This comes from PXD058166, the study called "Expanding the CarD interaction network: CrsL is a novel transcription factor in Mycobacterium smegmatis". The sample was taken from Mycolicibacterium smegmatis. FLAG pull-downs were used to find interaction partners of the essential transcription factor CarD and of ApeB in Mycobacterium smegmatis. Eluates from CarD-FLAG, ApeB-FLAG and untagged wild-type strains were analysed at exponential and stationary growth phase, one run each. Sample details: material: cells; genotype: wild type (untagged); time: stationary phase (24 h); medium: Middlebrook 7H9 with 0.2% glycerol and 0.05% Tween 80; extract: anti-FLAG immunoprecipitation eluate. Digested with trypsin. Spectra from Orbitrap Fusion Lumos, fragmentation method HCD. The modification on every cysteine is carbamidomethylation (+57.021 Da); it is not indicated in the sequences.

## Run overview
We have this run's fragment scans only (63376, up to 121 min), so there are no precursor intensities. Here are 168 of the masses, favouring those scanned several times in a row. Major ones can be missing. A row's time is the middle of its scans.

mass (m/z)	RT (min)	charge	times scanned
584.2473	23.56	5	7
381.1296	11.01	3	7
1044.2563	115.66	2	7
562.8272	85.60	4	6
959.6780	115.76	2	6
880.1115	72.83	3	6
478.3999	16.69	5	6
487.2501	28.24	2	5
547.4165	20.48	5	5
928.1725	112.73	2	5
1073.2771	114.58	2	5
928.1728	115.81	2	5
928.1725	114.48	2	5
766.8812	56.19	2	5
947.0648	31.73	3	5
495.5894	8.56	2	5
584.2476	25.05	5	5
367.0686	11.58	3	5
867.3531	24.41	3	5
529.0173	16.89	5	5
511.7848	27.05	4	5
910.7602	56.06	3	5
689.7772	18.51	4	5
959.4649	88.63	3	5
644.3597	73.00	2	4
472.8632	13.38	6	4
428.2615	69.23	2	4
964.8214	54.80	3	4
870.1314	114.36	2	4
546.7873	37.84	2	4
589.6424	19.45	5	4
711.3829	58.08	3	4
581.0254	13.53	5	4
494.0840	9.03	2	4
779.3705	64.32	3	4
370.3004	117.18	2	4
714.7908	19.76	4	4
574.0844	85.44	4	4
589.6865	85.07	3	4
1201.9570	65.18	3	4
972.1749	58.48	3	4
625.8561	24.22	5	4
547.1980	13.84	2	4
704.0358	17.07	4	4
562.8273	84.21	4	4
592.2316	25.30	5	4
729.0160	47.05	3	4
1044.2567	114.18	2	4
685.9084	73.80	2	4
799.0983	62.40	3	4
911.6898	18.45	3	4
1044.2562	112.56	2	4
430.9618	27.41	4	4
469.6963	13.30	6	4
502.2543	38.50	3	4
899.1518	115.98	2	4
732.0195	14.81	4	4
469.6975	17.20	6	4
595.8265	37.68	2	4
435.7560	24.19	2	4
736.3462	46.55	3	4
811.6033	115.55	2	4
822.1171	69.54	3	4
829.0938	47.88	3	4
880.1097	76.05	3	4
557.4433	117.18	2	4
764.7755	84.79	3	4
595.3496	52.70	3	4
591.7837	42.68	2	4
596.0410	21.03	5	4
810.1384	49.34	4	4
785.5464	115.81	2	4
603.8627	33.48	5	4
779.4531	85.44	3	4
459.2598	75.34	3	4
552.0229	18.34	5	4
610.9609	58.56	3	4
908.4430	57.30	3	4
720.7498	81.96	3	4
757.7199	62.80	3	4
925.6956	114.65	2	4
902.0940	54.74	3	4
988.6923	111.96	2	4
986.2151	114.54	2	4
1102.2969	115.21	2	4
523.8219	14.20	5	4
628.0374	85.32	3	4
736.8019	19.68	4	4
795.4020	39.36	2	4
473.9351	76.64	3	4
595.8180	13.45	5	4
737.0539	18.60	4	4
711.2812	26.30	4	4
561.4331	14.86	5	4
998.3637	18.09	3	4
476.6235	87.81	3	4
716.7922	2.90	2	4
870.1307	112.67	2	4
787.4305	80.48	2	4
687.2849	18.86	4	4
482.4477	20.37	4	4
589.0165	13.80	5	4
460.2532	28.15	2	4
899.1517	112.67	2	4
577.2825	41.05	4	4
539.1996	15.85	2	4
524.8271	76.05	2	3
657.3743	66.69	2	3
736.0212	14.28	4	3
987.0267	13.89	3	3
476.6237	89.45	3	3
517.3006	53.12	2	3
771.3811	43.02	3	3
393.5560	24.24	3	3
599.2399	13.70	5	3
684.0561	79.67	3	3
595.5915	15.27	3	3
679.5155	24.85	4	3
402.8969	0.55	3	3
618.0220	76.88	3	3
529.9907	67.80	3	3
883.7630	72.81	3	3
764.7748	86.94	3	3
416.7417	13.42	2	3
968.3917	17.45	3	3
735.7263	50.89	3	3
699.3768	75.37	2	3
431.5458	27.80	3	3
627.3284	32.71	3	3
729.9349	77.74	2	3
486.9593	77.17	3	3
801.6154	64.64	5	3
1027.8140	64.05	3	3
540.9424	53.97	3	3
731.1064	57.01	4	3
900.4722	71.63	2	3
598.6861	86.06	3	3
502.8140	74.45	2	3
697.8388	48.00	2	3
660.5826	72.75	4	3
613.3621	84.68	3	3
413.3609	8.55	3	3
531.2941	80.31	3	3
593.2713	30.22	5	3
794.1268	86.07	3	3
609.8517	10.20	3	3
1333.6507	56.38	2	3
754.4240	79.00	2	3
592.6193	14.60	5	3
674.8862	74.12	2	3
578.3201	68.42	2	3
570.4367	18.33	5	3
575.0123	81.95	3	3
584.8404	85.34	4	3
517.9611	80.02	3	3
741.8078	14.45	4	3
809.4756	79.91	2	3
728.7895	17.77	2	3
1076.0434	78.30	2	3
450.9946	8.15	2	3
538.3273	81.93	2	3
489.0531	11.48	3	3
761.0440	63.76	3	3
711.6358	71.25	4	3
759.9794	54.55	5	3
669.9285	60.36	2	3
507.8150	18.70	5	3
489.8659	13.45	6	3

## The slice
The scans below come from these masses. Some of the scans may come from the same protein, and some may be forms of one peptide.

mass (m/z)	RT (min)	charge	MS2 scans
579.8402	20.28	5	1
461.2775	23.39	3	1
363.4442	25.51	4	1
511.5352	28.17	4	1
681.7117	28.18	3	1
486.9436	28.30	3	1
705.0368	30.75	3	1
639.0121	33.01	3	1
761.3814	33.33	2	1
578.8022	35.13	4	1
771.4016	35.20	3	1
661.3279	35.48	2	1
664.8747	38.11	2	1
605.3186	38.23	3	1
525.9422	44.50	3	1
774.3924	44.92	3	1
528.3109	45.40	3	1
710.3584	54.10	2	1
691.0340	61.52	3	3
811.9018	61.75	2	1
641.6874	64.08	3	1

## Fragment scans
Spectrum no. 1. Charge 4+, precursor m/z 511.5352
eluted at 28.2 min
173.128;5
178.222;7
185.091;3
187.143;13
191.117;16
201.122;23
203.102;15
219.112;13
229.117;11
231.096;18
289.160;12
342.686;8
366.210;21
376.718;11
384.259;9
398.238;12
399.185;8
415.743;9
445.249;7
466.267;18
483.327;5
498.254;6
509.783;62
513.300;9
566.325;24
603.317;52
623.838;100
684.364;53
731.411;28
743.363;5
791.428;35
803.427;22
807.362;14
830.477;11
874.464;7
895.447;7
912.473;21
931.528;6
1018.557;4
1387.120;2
Top candidate: KLAAENGIDLSTVKGTGVGGR
Match probability: 99%
Protein: Dihydrolipoamide acetyltransferase component of pyruvate dehydrogenase complex (sucB, I7GD73)
Ion assignments: 173.128 = internal-LS-CO | 201.122 = internal-LS | 229.117 = internal-ID | 289.160 = y3+ | 342.686 = b7++ | 366.210 = y8++ | 384.259 = b4+ | 415.743 = y9++ | 445.249 = y5+ | 466.267 = y10++ | 509.783 = y11++ | 513.300 = b5+ | 566.325 = y12++ | 603.317 = y7+ | 623.838 = y13++ | 684.364 = b7+ | 731.411 = y8+ | 791.428 = b16-NH3++ | 830.477 = y9+ | 895.447 = b9-NH3+ | 912.473 = b9+ | 931.528 = y10+ | 1018.557 = y11+

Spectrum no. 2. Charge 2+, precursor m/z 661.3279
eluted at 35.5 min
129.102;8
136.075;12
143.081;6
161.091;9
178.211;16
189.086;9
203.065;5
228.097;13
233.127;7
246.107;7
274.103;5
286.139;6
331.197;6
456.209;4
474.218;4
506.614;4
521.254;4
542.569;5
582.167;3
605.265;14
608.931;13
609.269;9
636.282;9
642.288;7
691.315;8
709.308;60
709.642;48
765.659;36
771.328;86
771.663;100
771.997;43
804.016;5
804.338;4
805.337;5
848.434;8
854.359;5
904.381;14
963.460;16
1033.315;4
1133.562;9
Top candidate: STGLDVLDTESKG
Match probability: 90%
Protein: ATP synthase I (MSMEI_4816, I7GD74)
Ion assignments: 161.091 = a2+ | 189.086 = b2+ | 228.097 = b3-H2O+ | 246.107 = b3+ | 456.209 = b5-H2O+ | 474.218 = b5+ | 521.254 = y5+ | 636.282 = y6+ | 848.434 = y8+ | 963.460 = y9+ | 1133.562 = y11+

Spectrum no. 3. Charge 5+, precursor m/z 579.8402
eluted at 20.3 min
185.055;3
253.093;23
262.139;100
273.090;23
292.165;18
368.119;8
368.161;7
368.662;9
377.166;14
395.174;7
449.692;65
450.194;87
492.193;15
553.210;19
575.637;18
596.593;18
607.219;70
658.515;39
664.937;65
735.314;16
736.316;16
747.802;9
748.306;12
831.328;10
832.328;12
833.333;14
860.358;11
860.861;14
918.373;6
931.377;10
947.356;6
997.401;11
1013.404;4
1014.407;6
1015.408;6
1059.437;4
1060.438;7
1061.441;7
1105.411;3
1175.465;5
Top candidate: unassigned

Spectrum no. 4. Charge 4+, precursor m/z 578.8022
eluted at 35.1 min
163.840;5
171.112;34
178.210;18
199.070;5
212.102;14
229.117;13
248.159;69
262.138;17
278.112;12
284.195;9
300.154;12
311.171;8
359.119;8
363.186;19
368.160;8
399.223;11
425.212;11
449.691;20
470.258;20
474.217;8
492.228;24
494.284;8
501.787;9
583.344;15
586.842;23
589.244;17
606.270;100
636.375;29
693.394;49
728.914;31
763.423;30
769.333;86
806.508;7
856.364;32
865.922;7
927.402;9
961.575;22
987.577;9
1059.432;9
Top candidate: AVIDALKIHPNVNASYNEDTK
Match probability: 99%
Protein: Dihydrolipoamide acetyltransferase component of pyruvate dehydrogenase complex (sucB, I7GD73)
Ion assignments: 171.112 = b2+ | 212.102 = internal-PN | 229.117 = internal-ID | 248.159 = y2+ | 278.112 = internal-YN | 284.195 = b3+ | 300.154 = internal-IDA | 311.171 = internal-PNV | 359.119 = internal-NED | 363.186 = y3+ | 399.223 = b4+ | 425.212 = internal-PNVN | 470.258 = b5+ | 474.217 = y4-H2O+ | 492.228 = y4+ | 583.344 = b6+ | 586.842 = b11++ | 589.244 = y5-NH3+ | 606.270 = y5+ | 636.375 = b12++ | 693.394 = b13++ | 728.914 = b14++ | 763.423 = b15-H2O++ | 769.333 = y6+ | 806.508 = b8-H2O+ | 856.364 = y7+ | 927.402 = y8+ | 961.575 = b9+

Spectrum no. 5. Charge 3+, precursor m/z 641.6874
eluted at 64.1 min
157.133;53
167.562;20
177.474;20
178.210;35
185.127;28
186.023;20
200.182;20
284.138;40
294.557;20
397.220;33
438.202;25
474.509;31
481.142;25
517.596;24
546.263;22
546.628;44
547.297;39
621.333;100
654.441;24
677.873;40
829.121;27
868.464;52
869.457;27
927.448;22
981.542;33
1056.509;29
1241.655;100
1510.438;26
Top candidate: AITPWLPYLGTLEHVGR
Match probability: 90%
Protein: Peptidase (MSMEI_5230, I7GF90)
Ion assignments: 157.133 = a2+ | 185.127 = b2+ | 284.138 = internal-PW | 397.220 = y7-H2O++ | 546.628 = y14+++ | 621.333 = y11++ | 677.873 = y12++ | 868.464 = y8+ | 981.542 = y9+ | 1241.655 = y11+

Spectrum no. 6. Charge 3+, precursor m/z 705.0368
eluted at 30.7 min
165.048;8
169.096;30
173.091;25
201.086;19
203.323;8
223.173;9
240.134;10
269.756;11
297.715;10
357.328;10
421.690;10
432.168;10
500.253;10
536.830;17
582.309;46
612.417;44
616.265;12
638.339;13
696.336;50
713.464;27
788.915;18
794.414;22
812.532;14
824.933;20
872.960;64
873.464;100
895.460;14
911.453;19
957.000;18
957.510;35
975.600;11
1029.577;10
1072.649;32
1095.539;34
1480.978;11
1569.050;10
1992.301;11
Top candidate: AEPAPAASSDGSPYVTPLVRK
Match probability: 90%
Protein: Dihydrolipoamide acetyltransferase component of pyruvate dehydrogenase complex (sucB, I7GD73)
Ion assignments: 173.091 = a2+ | 201.086 = b2+ | 240.134 = internal-APA | 536.830 = y9++ | 612.417 = y5+ | 638.339 = y19+++ | 713.464 = y6+ | 788.915 = y15++ | 812.532 = y7+ | 872.960 = y17++ | 873.464 = y17++ M+1 | 957.000 = y19++ | 957.510 = y19++ M+1 | 975.600 = y8+ | 1072.649 = y9+

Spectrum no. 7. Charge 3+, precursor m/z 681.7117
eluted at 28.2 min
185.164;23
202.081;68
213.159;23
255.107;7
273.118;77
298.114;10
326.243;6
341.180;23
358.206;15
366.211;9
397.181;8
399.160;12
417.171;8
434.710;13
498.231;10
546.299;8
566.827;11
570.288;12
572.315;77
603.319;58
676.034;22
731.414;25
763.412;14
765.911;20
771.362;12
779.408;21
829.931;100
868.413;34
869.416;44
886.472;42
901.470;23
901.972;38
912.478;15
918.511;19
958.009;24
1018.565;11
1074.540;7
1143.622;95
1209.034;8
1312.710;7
Same neutral mass as scan 1, at another charge and at about the same time. Recurring here: that scan's b9+, y7+, y8+, y8++ and y11+.
Top candidate: KLAAENGIDLSTVKGTGVGGR
Match probability: 90%
Protein: Dihydrolipoamide acetyltransferase component of pyruvate dehydrogenase complex (sucB, I7GD73)
Ion assignments: 366.211 = y8++ | 546.299 = y6+ | 603.319 = y7+ | 676.034 = precursor-NH3+++ | 731.414 = y8+ | 765.911 = y16++ | 901.470 = y19++ | 901.972 = y19++ M+1 | 912.478 = b9+ | 958.009 = y20++ | 1018.565 = y11+ | 1312.710 = b13+
Another precursor seems to contribute: IVLMSDGKETVPSNPDNPK, charge 3, m/z 681.01; its peaks: 213.159 = b2+ | 326.243 = b3+ | 358.206 = y3+ | 570.288 = y5+ | 771.362 = y7+ | 868.413 = y8+

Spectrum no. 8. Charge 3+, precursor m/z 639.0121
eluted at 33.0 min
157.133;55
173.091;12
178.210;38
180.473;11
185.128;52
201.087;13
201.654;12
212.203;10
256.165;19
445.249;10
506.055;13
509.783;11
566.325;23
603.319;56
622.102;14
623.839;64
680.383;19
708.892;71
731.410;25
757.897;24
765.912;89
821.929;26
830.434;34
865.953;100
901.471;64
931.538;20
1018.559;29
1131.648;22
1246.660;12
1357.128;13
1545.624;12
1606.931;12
Compared with scan 1, this peptide measures about 128.10 Da lighter. Shared peaks include that scan's y5+, y7+, y8+, y11+, y11++, y12++ and y13++. Moved by the same mass: scan 1's b4+ to 256.165 (b3+ here).
Top candidate: LAAENGIDLSTVKGTGVGGR
Match probability: 99%
Protein: Dihydrolipoamide acetyltransferase component of pyruvate dehydrogenase complex (sucB, I7GD73)
Ion assignments: 157.133 = a2+ | 173.091 = internal-AE-CO | 185.128 = b2+ | 201.087 = internal-AE | 256.165 = b3+ | 445.249 = y5+ | 509.783 = y11++ | 566.325 = y12++ | 603.319 = y7+ | 623.839 = y13++ | 680.383 = y14++ | 708.892 = y15++ | 731.410 = y8+ | 765.912 = y16++ | 830.434 = y17++ | 865.953 = y18++ | 901.471 = y19++ | 1018.559 = y11+ | 1131.648 = y12+ | 1246.660 = y13+

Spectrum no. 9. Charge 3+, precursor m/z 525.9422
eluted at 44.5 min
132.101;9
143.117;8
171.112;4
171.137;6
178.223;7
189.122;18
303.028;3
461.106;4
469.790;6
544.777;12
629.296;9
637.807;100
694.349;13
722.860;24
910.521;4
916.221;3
Top candidate: RRLEEGAFEADLGL
Match probability: 90%
Protein: Dihydrolipoamide acetyltransferase component of pyruvate dehydrogenase complex (sucB, I7GD73)
Ion assignments: 132.101 = y1+ | 171.112 = y2-H2O+ | 189.122 = y2+ | 544.777 = b9++ | 629.296 = b11-NH3++ | 637.807 = b11++ | 694.349 = b12++ | 722.860 = b13++

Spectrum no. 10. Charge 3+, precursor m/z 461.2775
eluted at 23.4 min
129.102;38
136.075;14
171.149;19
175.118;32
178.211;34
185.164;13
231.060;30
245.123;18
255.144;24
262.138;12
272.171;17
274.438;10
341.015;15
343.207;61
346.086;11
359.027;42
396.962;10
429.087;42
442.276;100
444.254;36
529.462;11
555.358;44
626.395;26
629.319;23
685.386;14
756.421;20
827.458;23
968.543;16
Top candidate: VVSKAEAAALVAPR
Match probability: 99%
Protein: Peptidase (MSMEI_5230, I7GF90)
Ion assignments: 171.149 = a2+ | 175.118 = y1+ | 255.144 = y2-NH3+ | 272.171 = y2+ | 343.207 = y3+ | 442.276 = y4+ | 555.358 = y5+ | 626.395 = y6+ | 685.386 = b7+ | 756.421 = b8+ | 827.458 = b9+ | 968.543 = y10+

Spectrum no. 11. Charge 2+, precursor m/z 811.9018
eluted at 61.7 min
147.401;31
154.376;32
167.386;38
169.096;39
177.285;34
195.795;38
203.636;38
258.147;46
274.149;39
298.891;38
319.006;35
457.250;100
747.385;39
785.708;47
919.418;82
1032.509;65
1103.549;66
Top candidate: APFGFAIADFEPGQR
Match probability: 90%
Protein: Polyketide cyclase / dehydrase and lipid transport (MSMEI_0837, I7FX48)
Ion assignments: 169.096 = b2+ | 457.250 = y4+ | 919.418 = y8+ | 1032.509 = y9+ | 1103.549 = y10+

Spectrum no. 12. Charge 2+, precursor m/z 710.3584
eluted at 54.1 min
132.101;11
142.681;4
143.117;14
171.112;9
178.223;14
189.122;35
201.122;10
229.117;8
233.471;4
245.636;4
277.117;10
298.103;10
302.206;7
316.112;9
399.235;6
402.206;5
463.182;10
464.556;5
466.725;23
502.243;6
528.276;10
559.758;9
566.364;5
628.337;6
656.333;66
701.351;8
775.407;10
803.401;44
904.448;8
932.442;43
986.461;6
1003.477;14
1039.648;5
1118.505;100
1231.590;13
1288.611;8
Relative to scan 9, the neutral mass is about 156.10 Da lighter. The peaks in common include that scan's y1+ and y2+. Moved by the same mass, divided by the ion's charge: scan 9's b9++ to 466.725 (b8++ here), b11++ to 559.758 (b10++ here).
Top candidate: RLEEGAFEADLGL
Match probability: 99%
Protein: Dihydrolipoamide acetyltransferase component of pyruvate dehydrogenase complex (sucB, I7GD73)
Ion assignments: 132.101 = y1+ | 171.112 = y2-H2O+ | 189.122 = y2+ | 201.122 = internal-DL-CO | 229.117 = internal-DL | 277.117 = internal-FE | 298.103 = internal-EEG-H2O | 302.206 = y3+ | 316.112 = internal-EEG | 399.235 = b3+ | 402.206 = b7++ | 463.182 = internal-FEAD | 466.725 = b8++ | 502.243 = b9++ | 528.276 = b4+ | 559.758 = b10++ | 628.337 = a6+ | 656.333 = b6+ | 701.351 = precursor-H2O++ | 775.407 = a7+ | 803.401 = b7+ | 904.448 = a8+ | 932.442 = b8+ | 986.461 = b9-NH3+ | 1003.477 = b9+ | 1118.505 = b10+ | 1231.590 = b11+ | 1288.611 = b12+

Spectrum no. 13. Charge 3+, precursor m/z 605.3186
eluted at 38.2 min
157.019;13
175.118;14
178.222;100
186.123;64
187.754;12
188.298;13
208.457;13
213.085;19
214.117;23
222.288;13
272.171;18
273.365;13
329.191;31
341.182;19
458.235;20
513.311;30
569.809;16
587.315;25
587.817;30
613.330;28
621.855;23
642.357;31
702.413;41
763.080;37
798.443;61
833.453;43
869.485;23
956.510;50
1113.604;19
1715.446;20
Top candidate: NVSAQASTVSAGVEALGPR
Match probability: 99%
Protein: Conserved transmembrane protein (MSMEG_0236, A0QP13)
Ion assignments: 175.118 = y1+ | 186.123 = a2+ | 214.117 = b2+ | 272.171 = y2+ | 329.191 = y3+ | 513.311 = y5+ | 569.809 = y12-H2O++ | 613.330 = y13-H2O++ | 642.357 = y6+ | 798.443 = y8+ | 869.485 = y9+ | 956.510 = y10+

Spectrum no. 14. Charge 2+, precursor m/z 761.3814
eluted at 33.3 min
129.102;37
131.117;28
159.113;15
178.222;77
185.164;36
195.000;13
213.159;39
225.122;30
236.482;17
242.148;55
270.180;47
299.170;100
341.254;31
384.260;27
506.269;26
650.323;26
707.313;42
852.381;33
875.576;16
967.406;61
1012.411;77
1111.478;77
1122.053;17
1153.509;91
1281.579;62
Top candidate: LVGVSVDSDGSPAYR
Match probability: 99%
Protein: Glycine dehydrogenase (decarboxylating) (gcvP, A0QYF7)
Ion assignments: 185.164 = a2+ | 213.159 = b2+ | 270.180 = b3+ | 506.269 = y4+ | 650.323 = y6+ | 852.381 = y8+ | 967.406 = y9+ | 1153.509 = y11+

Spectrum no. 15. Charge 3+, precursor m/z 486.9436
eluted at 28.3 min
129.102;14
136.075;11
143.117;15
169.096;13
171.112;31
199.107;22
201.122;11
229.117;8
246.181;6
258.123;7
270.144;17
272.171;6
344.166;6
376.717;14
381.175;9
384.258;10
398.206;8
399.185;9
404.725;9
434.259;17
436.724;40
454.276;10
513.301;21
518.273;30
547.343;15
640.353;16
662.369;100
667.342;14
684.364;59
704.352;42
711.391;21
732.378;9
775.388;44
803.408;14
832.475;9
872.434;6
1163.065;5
Compared with scan 1, this peptide measures about 584.30 Da lighter. The peaks in common include that scan's b4+, b5+ and b7+. Moved by the same mass: that scan's y9+ to 246.181 (y2+ here), y11+ to 434.259 (y4+ here).
Top candidate: KLAAENGIDLSTVK
Match probability: 99%
Protein: Dihydrolipoamide acetyltransferase component of pyruvate dehydrogenase complex (sucB, I7GD73)
Ion assignments: 129.102 = y1-H2O+ | 246.181 = y2+ | 384.258 = b4+ | 434.259 = y4+ | 513.301 = b5+ | 547.343 = y5+ | 662.369 = y6+ | 667.342 = b7-NH3+ | 684.364 = b7+ | 832.475 = y8+
Another precursor seems to contribute: TPAWVM[Oxidation]PR, charge 2, m/z 487.25; its peaks: 199.107 = b2+ | 270.144 = b3+ | 272.171 = y2+ | 518.273 = y4+ | 704.352 = y5+ | 775.388 = y6+

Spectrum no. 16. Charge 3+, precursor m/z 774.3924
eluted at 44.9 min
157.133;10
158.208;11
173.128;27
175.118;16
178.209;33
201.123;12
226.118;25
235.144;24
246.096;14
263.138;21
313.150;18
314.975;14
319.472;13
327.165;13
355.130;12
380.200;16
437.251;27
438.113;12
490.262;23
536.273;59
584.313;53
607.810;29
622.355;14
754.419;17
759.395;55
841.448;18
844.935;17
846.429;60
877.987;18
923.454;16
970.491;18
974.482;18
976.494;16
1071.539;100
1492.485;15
Top candidate: IASSVAEATATFTPQSPTASIDR
Match probability: 90%
Protein: Conserved transmembrane protein (MSMEG_0236, A0QP13)
Ion assignments: 157.133 = a2+ | 173.128 = internal-SI-CO | 175.118 = y1+ | 201.123 = internal-SI | 226.118 = internal-PQ | 313.150 = internal-PQS | 327.165 = internal-TPQ | 380.200 = y7++ | 490.262 = y4+ | 536.273 = y10++ | 759.395 = y7+ | 846.429 = y8+ | 923.454 = y18-H2O++ | 974.482 = y9+ | 1071.539 = y10+

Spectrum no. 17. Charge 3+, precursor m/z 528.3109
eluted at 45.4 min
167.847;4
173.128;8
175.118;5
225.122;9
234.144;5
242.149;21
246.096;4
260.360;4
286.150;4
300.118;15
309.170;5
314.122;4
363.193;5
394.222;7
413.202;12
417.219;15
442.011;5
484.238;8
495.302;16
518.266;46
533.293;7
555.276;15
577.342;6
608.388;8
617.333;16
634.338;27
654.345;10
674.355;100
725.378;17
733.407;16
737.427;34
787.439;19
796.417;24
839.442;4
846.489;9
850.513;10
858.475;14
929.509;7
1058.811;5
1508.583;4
Top candidate: ARPLGIEIVTADLSK
Match probability: 99%
Protein: Glycine dehydrogenase (decarboxylating) (gcvP, A0QYF7)
Ion assignments: 234.144 = y2+ | 495.302 = b5+ | 533.293 = y5+ | 608.388 = b6+ | 634.338 = y6+ | 733.407 = y7+ | 737.427 = b7+ | 846.489 = y8+ | 850.513 = b8+
Another precursor seems to contribute: LQPSDLAALGVTNQR, charge 3, m/z 528.29; its peaks: 175.118 = y1+ | 242.149 = b2+ | 417.219 = y3+ | 518.266 = y4+ | 617.333 = y5+ | 654.345 = b6+ | 674.355 = y6+ | 725.378 = b7+ | 787.439 = y7+ | 796.417 = b8+ | 858.475 = y8+ | 929.509 = y9+

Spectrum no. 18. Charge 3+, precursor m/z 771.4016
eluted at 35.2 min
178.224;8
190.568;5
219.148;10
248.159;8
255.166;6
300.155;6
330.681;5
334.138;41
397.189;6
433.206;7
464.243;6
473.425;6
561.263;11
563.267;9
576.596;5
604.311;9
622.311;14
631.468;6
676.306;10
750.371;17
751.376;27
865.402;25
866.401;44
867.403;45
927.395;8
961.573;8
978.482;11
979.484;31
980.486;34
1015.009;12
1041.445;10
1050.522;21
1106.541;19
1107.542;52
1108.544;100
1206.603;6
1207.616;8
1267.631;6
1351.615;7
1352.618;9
Same neutral mass as scan 4, at another charge and at about the same time. Shared peaks include scan 4's b9+, y2+ and y8+.
Top candidate: AVIDALKIHPNVNASYNEDTK
Match probability: 90%
Protein: Dihydrolipoamide acetyltransferase component of pyruvate dehydrogenase complex (sucB, I7GD73)
Ion assignments: 248.159 = y2+ | 676.306 = y12++ | 927.395 = y8+ | 961.573 = b9+ | 1015.009 = y18++ | 1041.445 = y9+ | 1351.615 = y12+ | 1352.618 = y12+ M+1
Another precursor seems to contribute: ADFVGAIDQGTTSTR, charge 2, m/z 769.88; its peaks: 334.138 = b3+ | 433.206 = b4+ | 464.243 = y4+ | 561.263 = b6+ | 622.311 = y6+ | 750.371 = y7+ | 865.402 = y8+ | 978.482 = y9+ | 1106.541 = y11+

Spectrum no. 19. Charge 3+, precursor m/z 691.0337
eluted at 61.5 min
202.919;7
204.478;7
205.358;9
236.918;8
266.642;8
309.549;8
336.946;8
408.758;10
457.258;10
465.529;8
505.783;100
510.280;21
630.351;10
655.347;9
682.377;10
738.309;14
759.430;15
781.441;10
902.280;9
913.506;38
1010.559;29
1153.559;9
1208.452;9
Top candidate: LRSQTWAAFPGPHGKVYR
Match probability: 60%
Runners-up: another sequence or form - 40%
Protein: Polyketide cyclase / dehydrase and lipid transport (MSMEI_0837, I7FX48), if the peptide is right
Ion assignments: 457.258 = y8++ | 505.783 = y9++ | 759.430 = y6+ | 913.506 = y8+ | 1010.559 = y9+

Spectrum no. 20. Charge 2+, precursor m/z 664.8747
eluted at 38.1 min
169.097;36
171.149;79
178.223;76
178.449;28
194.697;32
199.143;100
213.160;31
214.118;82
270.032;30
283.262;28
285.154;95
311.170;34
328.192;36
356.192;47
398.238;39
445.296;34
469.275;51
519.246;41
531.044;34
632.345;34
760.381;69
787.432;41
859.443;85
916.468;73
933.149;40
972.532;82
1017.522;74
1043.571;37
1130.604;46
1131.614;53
Top candidate: VVLTEQALADAAK
Match probability: 90%
Protein: amidase (MSMEG_4492, A0R0S6)
Ion assignments: 171.149 = a2+ | 199.143 = b2+ | 787.432 = y8+ | 916.468 = y9+ | 1017.522 = y10+ | 1130.604 = y11+ | 1131.614 = y11+ M+1
Another precursor seems to contribute: AAAAALVEAGADAVK, charge 2, m/z 664.36; its peaks: 214.118 = b3+ | 285.154 = b4+ | 356.192 = b5+ | 469.275 = b6+ | 760.381 = y8+ | 972.532 = y10+ | 1043.571 = y11+

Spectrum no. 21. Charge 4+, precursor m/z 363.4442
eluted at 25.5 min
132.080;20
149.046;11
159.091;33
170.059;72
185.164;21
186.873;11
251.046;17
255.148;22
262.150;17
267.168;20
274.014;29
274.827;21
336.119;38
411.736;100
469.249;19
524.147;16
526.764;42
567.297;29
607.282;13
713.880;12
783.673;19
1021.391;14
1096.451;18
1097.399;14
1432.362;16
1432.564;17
Top candidate: WLVDDVRPAHSR
Match probability: 90%
Protein: Conserved transmembrane protein (MSMEG_0236, A0QP13)
Ion assignments: 159.091 = immonium W | 262.150 = y2+ | 274.827 = y7+++ | 411.736 = y7++ | 469.249 = y8++ | 526.764 = y9++ | 567.297 = y5+

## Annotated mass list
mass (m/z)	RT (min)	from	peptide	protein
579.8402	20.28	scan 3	unknown	-
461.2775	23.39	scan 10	VVSKAEAAALVAPR	Peptidase (I7GF90)
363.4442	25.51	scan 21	WLVDDVRPAHSR	Conserved transmembrane protein (A0QP13)
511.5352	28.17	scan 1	KLAAENGIDLSTVKGTGVGGR	sucB
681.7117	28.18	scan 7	KLAAENGIDLSTVKGTGVGGR	sucB
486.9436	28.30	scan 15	KLAAENGIDLSTVK	sucB
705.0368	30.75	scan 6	AEPAPAASSDGSPYVTPLVRK	sucB
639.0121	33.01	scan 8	LAAENGIDLSTVKGTGVGGR	sucB
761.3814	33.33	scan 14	LVGVSVDSDGSPAYR	gcvP
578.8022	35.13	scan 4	AVIDALKIHPNVNASYNEDTK	sucB
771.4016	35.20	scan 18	AVIDALKIHPNVNASYNEDTK	sucB
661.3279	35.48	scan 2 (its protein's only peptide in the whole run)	STGLDVLDTESKG	ATP synthase I (I7GD74) (rests on one peptide)
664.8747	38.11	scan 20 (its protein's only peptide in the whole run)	VVLTEQALADAAK	amidase (A0R0S6) (rests on one peptide)
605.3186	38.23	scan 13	NVSAQASTVSAGVEALGPR	Conserved transmembrane protein (A0QP13)
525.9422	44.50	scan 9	RRLEEGAFEADLGL	sucB
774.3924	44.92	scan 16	IASSVAEATATFTPQSPTASIDR	Conserved transmembrane protein (A0QP13)
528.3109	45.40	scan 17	ARPLGIEIVTADLSK	gcvP
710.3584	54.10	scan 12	RLEEGAFEADLGL	sucB
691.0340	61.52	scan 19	LRSQTWAAFPGPHGKVYR (uncertain)	Polyketide cyclase / dehydrase and lipid transport (I7FX48), if the peptide is right
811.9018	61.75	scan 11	APFGFAIADFEPGQR	Polyketide cyclase / dehydrase and lipid transport (I7FX48)
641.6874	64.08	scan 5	AITPWLPYLGTLEHVGR	Peptidase (I7GF90)

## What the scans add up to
- Scans 1, 4, 6, 7, 8, 9, 12, 15 and 18: 7 peptides of Dihydrolipoamide acetyltransferase component of pyruvate dehydrogenase complex (sucB, I7GD73). These scans cover residues 260-300, 413-433 and 572-585 of its 585 residues.
- Scans 5 and 10: 2 peptides of Peptidase (MSMEI_5230, I7GF90). These scans cover residues 21-37 and 94-107 of its 131 residues.
- Scans 13, 16 and 21: 3 peptides of Conserved transmembrane protein (MSMEG_0236, A0QP13). These scans cover residues 113-135, 163-181 and 218-229 of its 229 residues.
- Scans 14 and 17: 2 peptides of Glycine dehydrogenase (decarboxylating) (gcvP, A0QYF7). These scans cover residues 196-210 and 306-320 of its 946 residues.